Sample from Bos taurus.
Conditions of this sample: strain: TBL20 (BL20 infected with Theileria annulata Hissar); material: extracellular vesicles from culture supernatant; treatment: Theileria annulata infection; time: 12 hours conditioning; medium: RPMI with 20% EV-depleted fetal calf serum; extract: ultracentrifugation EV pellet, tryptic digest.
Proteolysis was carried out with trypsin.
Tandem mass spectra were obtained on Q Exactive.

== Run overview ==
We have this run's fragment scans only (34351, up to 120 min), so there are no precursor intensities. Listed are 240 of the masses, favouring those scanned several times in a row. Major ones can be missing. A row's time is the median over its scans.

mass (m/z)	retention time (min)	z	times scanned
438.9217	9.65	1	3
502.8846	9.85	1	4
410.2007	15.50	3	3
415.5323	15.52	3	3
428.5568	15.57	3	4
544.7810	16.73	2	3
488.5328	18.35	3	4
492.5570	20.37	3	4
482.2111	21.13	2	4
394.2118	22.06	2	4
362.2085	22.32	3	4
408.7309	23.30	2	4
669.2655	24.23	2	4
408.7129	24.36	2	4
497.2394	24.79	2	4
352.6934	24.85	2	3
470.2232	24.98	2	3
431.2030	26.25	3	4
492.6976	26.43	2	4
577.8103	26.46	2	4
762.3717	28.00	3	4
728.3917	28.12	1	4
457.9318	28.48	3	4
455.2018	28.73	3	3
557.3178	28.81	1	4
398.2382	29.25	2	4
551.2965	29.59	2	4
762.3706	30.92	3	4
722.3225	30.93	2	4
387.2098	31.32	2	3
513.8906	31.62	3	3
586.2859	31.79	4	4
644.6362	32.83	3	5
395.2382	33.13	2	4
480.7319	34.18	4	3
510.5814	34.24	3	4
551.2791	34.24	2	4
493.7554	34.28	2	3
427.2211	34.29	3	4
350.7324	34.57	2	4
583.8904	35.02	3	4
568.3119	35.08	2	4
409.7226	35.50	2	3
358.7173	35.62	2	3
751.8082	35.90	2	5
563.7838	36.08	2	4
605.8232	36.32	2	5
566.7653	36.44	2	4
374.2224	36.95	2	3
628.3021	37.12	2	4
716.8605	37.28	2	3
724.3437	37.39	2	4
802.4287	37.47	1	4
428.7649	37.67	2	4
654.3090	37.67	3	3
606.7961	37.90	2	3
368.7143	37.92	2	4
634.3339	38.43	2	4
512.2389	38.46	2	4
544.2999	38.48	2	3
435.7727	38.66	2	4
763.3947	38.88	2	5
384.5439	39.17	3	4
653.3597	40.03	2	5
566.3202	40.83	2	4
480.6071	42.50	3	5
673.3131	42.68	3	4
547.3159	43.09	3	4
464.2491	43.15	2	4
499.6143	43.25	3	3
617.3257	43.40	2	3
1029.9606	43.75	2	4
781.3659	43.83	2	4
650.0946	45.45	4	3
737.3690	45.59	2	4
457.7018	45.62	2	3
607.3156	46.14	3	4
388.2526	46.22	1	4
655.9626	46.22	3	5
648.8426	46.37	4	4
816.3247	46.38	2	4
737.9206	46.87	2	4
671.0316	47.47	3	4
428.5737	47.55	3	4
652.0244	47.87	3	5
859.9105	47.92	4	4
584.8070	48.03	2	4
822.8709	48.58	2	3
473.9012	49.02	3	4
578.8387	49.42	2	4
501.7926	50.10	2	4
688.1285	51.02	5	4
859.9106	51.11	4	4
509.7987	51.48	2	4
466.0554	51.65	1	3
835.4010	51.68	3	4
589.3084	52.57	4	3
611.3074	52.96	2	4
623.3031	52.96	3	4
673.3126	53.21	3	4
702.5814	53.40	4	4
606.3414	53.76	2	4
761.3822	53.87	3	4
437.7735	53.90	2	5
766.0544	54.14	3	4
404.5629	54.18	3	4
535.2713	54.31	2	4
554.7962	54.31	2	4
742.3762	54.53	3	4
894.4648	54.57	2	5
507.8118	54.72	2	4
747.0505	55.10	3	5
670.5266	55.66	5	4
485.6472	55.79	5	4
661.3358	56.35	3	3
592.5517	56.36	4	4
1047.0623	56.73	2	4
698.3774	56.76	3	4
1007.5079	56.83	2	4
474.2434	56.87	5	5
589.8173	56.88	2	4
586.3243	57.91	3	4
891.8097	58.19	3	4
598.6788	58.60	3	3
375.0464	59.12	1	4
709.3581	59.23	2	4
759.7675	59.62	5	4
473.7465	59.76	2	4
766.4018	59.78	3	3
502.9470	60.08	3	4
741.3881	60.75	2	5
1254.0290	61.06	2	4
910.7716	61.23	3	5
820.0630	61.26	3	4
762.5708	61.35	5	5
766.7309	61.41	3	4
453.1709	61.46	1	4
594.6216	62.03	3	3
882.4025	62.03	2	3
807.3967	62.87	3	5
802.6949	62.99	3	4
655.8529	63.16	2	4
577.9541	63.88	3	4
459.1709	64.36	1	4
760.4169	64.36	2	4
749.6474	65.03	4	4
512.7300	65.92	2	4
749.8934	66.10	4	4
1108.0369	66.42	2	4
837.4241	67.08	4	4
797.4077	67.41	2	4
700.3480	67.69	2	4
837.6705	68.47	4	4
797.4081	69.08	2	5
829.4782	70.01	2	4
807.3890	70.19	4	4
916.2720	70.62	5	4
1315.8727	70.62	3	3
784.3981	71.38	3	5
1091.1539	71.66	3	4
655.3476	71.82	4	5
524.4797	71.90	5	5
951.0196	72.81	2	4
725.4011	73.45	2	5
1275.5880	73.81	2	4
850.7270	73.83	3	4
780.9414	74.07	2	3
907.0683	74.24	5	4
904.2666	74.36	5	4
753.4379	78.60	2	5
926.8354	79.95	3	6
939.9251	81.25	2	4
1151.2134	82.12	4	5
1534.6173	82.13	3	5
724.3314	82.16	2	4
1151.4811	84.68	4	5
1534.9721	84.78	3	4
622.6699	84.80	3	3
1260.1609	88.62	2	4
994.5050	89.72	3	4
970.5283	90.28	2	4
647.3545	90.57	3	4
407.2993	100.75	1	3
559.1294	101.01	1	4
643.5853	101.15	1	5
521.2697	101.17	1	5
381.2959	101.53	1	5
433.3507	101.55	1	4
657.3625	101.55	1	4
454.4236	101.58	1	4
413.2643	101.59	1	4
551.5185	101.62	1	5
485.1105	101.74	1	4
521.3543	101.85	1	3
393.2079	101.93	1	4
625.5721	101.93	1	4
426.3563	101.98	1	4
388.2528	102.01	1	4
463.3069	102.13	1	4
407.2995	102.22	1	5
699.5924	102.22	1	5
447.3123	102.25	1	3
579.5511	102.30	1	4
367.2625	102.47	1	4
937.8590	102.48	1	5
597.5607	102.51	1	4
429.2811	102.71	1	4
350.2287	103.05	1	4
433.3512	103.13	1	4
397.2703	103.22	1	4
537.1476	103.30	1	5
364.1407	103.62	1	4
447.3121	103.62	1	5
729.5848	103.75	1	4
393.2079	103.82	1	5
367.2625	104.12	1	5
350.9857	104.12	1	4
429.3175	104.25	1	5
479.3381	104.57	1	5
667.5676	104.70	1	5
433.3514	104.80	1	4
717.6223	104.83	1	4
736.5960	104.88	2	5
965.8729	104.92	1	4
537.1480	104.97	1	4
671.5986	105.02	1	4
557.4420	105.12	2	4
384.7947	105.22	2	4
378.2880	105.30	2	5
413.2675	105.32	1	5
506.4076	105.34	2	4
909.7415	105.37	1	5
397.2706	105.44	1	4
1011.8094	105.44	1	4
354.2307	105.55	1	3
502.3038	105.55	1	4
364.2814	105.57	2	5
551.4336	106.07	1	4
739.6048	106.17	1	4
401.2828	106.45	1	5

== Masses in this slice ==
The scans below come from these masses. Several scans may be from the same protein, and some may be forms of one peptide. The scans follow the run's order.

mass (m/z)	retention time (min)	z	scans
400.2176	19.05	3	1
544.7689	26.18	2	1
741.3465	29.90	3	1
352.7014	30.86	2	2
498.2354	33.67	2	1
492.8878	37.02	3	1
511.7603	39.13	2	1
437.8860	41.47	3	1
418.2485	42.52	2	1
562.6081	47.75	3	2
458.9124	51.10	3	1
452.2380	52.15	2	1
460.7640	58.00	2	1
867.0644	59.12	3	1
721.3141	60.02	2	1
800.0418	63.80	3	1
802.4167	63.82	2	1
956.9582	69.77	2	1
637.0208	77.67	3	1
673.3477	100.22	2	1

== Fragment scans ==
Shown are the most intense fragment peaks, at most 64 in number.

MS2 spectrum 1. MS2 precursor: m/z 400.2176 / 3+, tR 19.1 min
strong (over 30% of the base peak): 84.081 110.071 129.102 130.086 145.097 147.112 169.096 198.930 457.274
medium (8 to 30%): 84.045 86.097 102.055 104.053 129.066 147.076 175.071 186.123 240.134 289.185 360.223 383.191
Candidate: SSGKPAVDPAAAK (fairly confident, 90%)
Peak annotations:
m/z 147.112: y1
m/z 289.185: y3
m/z 145.097: y3^2+
m/z 360.223: y4
m/z 457.274: y5
m/z 175.071: b2
m/z 129.102: y1-18
m/z 130.086: y1-17
m/z 147.076: a2
m/z 240.134: internal PAA
m/z 383.191: internal PAVD
m/z 84.081: imm(K-17)

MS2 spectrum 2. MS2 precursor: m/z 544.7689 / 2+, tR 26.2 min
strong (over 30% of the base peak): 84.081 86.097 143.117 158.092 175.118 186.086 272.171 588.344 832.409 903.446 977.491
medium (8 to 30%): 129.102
Candidate: NAAEDAQTLR (fairly confident, 90%)
Peak annotations:
m/z 175.118: y1
m/z 588.344: y5
m/z 832.409: y7
m/z 903.446: y8
m/z 186.086: b2
m/z 158.092: a2
m/z 86.097: imm(L/I)

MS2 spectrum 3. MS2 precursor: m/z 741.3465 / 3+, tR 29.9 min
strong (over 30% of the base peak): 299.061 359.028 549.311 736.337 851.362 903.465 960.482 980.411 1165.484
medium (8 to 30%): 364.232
Candidate: ILHANPEQGPGQEDSNC[Carbamidomethyl]VTR (fairly confident, 90%)
Peak annotations:
m/z 736.337: y6
m/z 851.362: y7
m/z 980.411: y8
m/z 1165.484: y10
m/z 364.232: b3
m/z 549.311: b5
m/z 903.465: b8
m/z 960.482: b9

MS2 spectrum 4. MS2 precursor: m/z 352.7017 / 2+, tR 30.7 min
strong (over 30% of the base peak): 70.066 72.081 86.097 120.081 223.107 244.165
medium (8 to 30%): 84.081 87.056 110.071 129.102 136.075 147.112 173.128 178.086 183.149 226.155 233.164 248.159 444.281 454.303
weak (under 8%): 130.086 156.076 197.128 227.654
Candidate: no peptide assigned

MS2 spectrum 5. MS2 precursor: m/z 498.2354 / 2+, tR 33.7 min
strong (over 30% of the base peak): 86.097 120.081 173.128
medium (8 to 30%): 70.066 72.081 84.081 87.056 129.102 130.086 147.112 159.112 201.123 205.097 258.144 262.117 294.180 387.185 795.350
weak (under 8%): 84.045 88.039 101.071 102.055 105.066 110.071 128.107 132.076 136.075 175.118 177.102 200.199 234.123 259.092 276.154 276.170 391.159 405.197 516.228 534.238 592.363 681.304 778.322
Candidate: SINFEEEK (confident, 99%)
Peak annotations:
m/z 147.112: y1
m/z 276.154: y2
m/z 405.197: y3
m/z 534.238: y4
m/z 681.304: y5
m/z 795.350: y6
m/z 201.123: b2
m/z 129.102: y1-18
m/z 130.086: y1-17
m/z 258.144: y2-18
m/z 387.185: y3-18
m/z 516.228: y4-18
m/z 778.322: y6-17
m/z 173.128: a2
m/z 234.123: internal NF-28
m/z 259.092: internal EE
m/z 262.117: internal NF
m/z 391.159: internal NFE
m/z 84.045: imm(E-18)
m/z 84.081: imm(K-17)
m/z 86.097: imm(L/I)
m/z 87.056: imm(N)
m/z 102.055: imm(E)
m/z 120.081: imm(F)

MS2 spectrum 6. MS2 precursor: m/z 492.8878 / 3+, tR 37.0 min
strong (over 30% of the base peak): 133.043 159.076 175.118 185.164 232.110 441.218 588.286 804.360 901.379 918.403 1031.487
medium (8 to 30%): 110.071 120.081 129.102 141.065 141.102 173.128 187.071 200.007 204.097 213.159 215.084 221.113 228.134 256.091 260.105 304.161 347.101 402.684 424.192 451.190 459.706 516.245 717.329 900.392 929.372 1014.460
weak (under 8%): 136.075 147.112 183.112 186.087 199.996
Candidate: DAC[Carbamidomethyl]VINSEFHER (confident, 99%)
Peak annotations:
m/z 175.118: y1
m/z 304.161: y2
m/z 441.218: y3
m/z 221.113: y3^2+
m/z 588.286: y4
m/z 717.329: y5
m/z 804.360: y6
m/z 402.684: y6^2+
m/z 918.403: y7
m/z 459.706: y7^2+
m/z 1031.487: y8
m/z 516.245: y8^2+
m/z 187.071: b2
m/z 347.101: b3
m/z 424.192: y3-17
m/z 900.392: y7-18
m/z 901.379: y7-17
m/z 451.190: y7-17^2+
m/z 1014.460: y8-17
m/z 159.076: a2
m/z 185.164: internal VI-28
m/z 213.159: internal VI
m/z 228.134: internal IN
m/z 232.110: internal C[Carbamidomethyl]V-28
m/z 260.105: internal C[Carbamidomethyl]V
m/z 110.071: imm(H)
m/z 120.081: imm(F)
m/z 133.043: imm(C(cam))

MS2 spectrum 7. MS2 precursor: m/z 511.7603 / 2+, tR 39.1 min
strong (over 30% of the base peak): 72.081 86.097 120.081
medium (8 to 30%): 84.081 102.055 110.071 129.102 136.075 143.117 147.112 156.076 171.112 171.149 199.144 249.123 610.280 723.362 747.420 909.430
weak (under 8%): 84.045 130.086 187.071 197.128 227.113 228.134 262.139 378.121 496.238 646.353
Candidate: LGEINSFDK (confident, 99%)
Peak annotations:
m/z 147.112: y1
m/z 262.139: y2
m/z 496.238: y4
m/z 610.280: y5
m/z 723.362: y6
m/z 909.430: y8
m/z 171.112: b2
m/z 129.102: y1-18
m/z 130.086: y1-17
m/z 143.117: a2
m/z 187.071: internal GE
m/z 228.134: internal IN
m/z 84.045: imm(E-18)
m/z 84.081: imm(K-17)
m/z 86.097: imm(L/I)
m/z 102.055: imm(E)
m/z 120.081: imm(F)

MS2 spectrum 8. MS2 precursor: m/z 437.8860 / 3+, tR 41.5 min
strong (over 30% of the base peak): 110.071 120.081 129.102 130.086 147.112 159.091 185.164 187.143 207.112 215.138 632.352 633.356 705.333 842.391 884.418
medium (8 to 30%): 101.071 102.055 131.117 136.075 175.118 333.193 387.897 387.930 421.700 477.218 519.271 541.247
Candidate: VLEQHGEWWK (confident, 99%)
Peak annotations:
m/z 147.112: y1
m/z 333.193: y2
m/z 519.271: y3
m/z 705.333: y5
m/z 842.391: y6
m/z 421.700: y6^2+
m/z 129.102: y1-18
m/z 130.086: y1-17
m/z 477.218: y7-17^2+
m/z 541.247: y8-18^2+
m/z 185.164: a2
m/z 101.071: imm(Q)
m/z 102.055: imm(E)
m/z 110.071: imm(H)
m/z 159.091: imm(W)

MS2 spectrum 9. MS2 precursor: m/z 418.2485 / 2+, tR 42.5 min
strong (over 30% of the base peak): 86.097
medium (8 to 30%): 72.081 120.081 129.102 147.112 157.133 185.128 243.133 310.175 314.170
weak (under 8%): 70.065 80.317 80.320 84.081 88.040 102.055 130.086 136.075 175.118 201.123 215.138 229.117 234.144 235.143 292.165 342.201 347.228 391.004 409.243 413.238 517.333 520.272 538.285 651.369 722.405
Candidate: LALEVYK (confident, 99%)
Peak annotations:
m/z 147.112: y1
m/z 310.175: y2
m/z 409.243: y3
m/z 538.285: y4
m/z 651.369: y5
m/z 722.405: y6
m/z 185.128: b2
m/z 129.102: y1-18
m/z 130.086: y1-17
m/z 292.165: y2-18
m/z 520.272: y4-18
m/z 157.133: a2
m/z 201.123: internal EV-28
m/z 215.138: internal LE-28
m/z 229.117: internal EV
m/z 243.133: internal LE
m/z 314.170: internal ALE
m/z 342.201: internal LEV
m/z 413.238: internal ALEV
m/z 72.081: imm(V)
m/z 84.081: imm(K-17)
m/z 86.097: imm(L/I)
m/z 102.055: imm(E)
m/z 136.075: imm(Y)

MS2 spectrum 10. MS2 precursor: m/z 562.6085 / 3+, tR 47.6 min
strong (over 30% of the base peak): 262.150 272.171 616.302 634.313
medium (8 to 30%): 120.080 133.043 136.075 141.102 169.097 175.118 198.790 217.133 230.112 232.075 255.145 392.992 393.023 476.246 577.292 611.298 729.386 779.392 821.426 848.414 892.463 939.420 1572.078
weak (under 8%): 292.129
Candidate: APPPSLTDC[Carbamidomethyl]IGTVDSR (confident, 99%)
Peak annotations:
m/z 175.118: y1
m/z 262.150: y2
m/z 476.246: y4
m/z 577.292: y5
m/z 634.313: y6
m/z 169.097: b2
m/z 779.392: b8
m/z 939.420: b9
m/z 230.112: y4-17^2+
m/z 616.302: y6-18
m/z 729.386: y7-18
m/z 141.102: a2
m/z 611.298: internal PPSLTD
m/z 133.043: imm(C(cam))

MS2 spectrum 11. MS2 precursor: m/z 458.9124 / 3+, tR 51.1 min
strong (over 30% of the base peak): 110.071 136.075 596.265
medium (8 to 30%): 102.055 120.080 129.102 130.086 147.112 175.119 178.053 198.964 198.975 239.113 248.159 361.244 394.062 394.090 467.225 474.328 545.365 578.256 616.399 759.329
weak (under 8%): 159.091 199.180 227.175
Candidate: HTVEEYAALLTK (confident, 99%)
Peak annotations:
m/z 147.112: y1
m/z 248.159: y2
m/z 361.244: y3
m/z 474.328: y4
m/z 545.365: y5
m/z 616.399: y6
m/z 239.113: b2
m/z 467.225: b4
m/z 596.265: b5
m/z 759.329: b6
m/z 129.102: y1-18
m/z 130.086: y1-17
m/z 578.256: b5-18
m/z 199.180: internal LL-28
m/z 227.175: internal LL
m/z 102.055: imm(E)
m/z 110.071: imm(H)
m/z 136.075: imm(Y)

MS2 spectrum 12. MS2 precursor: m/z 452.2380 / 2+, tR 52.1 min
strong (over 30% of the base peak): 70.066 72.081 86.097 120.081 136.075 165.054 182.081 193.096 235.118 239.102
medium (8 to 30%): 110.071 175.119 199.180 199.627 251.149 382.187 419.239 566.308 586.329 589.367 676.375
Candidate: FPHLAVGY (confident, 98%)
Peak annotations:
m/z 182.081: y1
m/z 239.102: y2
m/z 382.187: b3
m/z 566.308: b5
m/z 235.118: internal PH
m/z 251.149: internal HL
m/z 419.239: internal PHLA
m/z 70.066: imm(P)
m/z 72.081: imm(V)
m/z 86.097: imm(L/I)
m/z 110.071: imm(H)
m/z 120.081: imm(F)
m/z 136.075: imm(Y)

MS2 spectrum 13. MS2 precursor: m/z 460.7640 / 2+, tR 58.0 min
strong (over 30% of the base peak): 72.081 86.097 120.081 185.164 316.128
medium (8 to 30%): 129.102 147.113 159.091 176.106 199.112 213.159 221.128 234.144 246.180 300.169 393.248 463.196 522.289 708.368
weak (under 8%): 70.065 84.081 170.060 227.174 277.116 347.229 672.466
Candidate: VLWEFVK (confident, 99%)
Peak annotations:
m/z 147.113: y1
m/z 246.180: y2
m/z 393.248: y3
m/z 522.289: y4
m/z 708.368: y5
m/z 213.159: b2
m/z 129.102: y1-18
m/z 185.164: a2
m/z 277.116: internal EF
m/z 300.169: internal LW
m/z 316.128: internal WE
m/z 463.196: internal WEF
m/z 72.081: imm(V)
m/z 84.081: imm(K-17)
m/z 86.097: imm(L/I)
m/z 120.081: imm(F)
m/z 159.091: imm(W)

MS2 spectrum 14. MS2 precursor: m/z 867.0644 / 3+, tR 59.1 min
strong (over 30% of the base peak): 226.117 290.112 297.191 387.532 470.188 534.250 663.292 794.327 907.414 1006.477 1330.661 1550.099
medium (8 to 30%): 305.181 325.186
Candidate: GSYVTYEPADGEPGAVVLMENDSAK (fairly confident, 90%)
Peak annotations:
m/z 305.181: y3
m/z 534.250: y5
m/z 663.292: y6
m/z 794.327: y7
m/z 907.414: y8
m/z 1006.477: y9
m/z 1330.661: y13
m/z 290.112: b3-18
m/z 226.117: internal PGA
m/z 325.186: internal PGAV
m/z 470.188: internal PADGE

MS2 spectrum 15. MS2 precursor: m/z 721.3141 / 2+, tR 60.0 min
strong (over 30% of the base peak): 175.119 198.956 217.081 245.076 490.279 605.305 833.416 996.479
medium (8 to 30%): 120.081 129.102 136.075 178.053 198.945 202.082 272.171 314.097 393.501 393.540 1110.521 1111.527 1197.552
Candidate: DESNYLDDALMR (confident, 99%)
Peak annotations:
m/z 175.119: y1
m/z 490.279: y4
m/z 605.305: y5
m/z 833.416: y7
m/z 996.479: y8
m/z 1110.521: y9
m/z 1197.552: y10
m/z 245.076: b2
m/z 314.097: b3-18
m/z 217.081: a2
m/z 202.082: internal SN
m/z 136.075: imm(Y)
m/z 1111.527: y9 isotope

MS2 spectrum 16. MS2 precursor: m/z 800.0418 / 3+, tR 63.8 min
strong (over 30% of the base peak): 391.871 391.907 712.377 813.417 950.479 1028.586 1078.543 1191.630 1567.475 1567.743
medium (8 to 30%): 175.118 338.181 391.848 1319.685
Candidate: GTFSDQQWEQLQHTFQVYR (fairly confident, 90%)
Peak annotations:
m/z 175.118: y1
m/z 338.181: y2
m/z 712.377: y5
m/z 813.417: y6
m/z 950.479: y7
m/z 1078.543: y8
m/z 1191.630: y9
m/z 1319.685: y10

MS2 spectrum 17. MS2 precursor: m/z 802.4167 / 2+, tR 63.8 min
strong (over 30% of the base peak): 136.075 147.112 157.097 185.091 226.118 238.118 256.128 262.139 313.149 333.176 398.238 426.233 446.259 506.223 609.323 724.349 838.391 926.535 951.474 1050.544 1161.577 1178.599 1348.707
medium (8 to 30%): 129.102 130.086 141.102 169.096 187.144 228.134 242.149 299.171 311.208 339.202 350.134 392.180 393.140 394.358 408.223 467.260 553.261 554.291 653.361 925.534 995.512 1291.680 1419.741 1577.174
Candidate: SPAGLQVLNDYLADK (confident, 99%)
Peak annotations:
m/z 147.112: y1
m/z 262.139: y2
m/z 333.176: y3
m/z 446.259: y4
m/z 609.323: y5
m/z 724.349: y6
m/z 838.391: y7
m/z 951.474: y8
m/z 1050.544: y9
m/z 1178.599: y10
m/z 1291.680: y11
m/z 1348.707: y12
m/z 1419.741: y13
m/z 185.091: b2
m/z 256.128: b3
m/z 313.149: b4
m/z 426.233: b5
m/z 554.291: b6
m/z 653.361: b7
m/z 995.512: b10
m/z 129.102: y1-18
m/z 130.086: y1-17
m/z 1161.577: y10-17
m/z 238.118: b3-18
m/z 408.223: b5-18
m/z 157.097: a2
m/z 228.134: a3
m/z 398.238: a5
m/z 141.102: internal PA-28
m/z 169.096: internal PA
m/z 226.118: internal PAG
m/z 242.149: internal LQ
m/z 299.171: internal GLQ
m/z 339.202: internal PAGL
m/z 392.180: internal DYL
m/z 393.140: internal NDY
m/z 467.260: internal PAGLQ
m/z 506.223: internal LNDY
m/z 136.075: imm(Y)

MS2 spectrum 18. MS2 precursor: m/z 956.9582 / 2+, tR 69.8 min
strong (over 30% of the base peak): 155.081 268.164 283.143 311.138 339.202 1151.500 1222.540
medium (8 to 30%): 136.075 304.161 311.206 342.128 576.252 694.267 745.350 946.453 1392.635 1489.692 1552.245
Candidate: FYLPGLAPVNFC[Carbamidomethyl]EEEK (fairly confident, 90%)
Peak annotations:
m/z 694.267: y5
m/z 1151.500: y9
m/z 576.252: y9^2+
m/z 1222.540: y10
m/z 1392.635: y12
m/z 1489.692: y13
m/z 745.350: y13^2+
m/z 311.138: b2
m/z 283.143: a2
m/z 155.081: internal PG
m/z 268.164: internal LPG
m/z 339.202: internal PGLA
m/z 136.075: imm(Y)

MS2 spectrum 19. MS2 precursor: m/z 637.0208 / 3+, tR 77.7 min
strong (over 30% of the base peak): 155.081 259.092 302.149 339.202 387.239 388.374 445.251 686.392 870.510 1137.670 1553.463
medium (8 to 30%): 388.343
Candidate: EEVPGFIPGLAILQVGNR (fairly confident, 90%)
Peak annotations:
m/z 445.251: y4
m/z 686.392: y6
m/z 870.510: y8
m/z 1137.670: y11
m/z 259.092: b2
m/z 155.081: internal PG
m/z 302.149: internal PGF
m/z 339.202: internal PGLA

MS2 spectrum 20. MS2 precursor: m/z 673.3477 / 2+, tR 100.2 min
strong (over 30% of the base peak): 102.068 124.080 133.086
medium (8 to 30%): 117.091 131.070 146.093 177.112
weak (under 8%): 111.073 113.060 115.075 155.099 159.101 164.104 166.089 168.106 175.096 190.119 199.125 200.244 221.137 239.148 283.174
Candidate: not identified

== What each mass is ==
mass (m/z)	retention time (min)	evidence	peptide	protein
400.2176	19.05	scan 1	SSGKPAVDPAAAK	CIAPIN1
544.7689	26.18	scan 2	NAAEDAQTLR	ANXA4
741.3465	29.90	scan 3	ILHANPEQGPGQEDSNC[Carbamidomethyl]VTR	ferroxidase (A0A3Q1NJB1)
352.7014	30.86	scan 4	unlabelled	-
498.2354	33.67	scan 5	SINFEEEK	TM9SF2
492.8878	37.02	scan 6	DAC[Carbamidomethyl]VINSEFHER	TM9SF2
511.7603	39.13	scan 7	LGEINSFDK	TMSB10
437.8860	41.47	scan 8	VLEQHGEWWK	Lyn
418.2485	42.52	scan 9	LALEVYK	C4BPA
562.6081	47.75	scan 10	APPPSLTDC[Carbamidomethyl]IGTVDSR	CHMP5
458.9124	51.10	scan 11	HTVEEYAALLTK	NMRAL1
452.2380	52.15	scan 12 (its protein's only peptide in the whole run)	FPHLAVGY	Rhesus-like protein (Q148G0) (rests on one peptide)
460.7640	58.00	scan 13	VLWEFVK	Ig-like domain-containing protein (A0AAF6DM70)
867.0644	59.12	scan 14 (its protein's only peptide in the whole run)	GSYVTYEPADGEPGAVVLMENDSAK	SMAGP (rests on one peptide)
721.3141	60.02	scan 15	DESNYLDDALMR	ANXA4
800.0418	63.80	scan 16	GTFSDQQWEQLQHTFQVYR	Ig-like domain-containing protein (A0AAF6DM70)
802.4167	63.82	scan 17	SPAGLQVLNDYLADK	EEF1B
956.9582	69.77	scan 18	FYLPGLAPVNFC[Carbamidomethyl]EEEK	TM9SF2
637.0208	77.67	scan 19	EEVPGFIPGLAILQVGNR	MTHFD1
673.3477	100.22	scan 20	unlabelled	-

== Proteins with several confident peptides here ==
- Scans 2 and 15: 2 peptides of Annexin A4 (ANXA4, P13214). These scans cover residues 15-24 and 161-172 of its 319 residues.
- Scans 5, 6 and 18: 3 peptides of Transmembrane 9 superfamily member (TM9SF2, A0AAA9SD81). These scans cover residues 34-49, 190-201 and 270-277 of its 679 residues.
- Scans 13 and 16: 2 peptides of Ig-like domain-containing protein (LOC512286, A0AAF6DM70). These scans cover residues 157-175 and 181-187 of its 418 residues.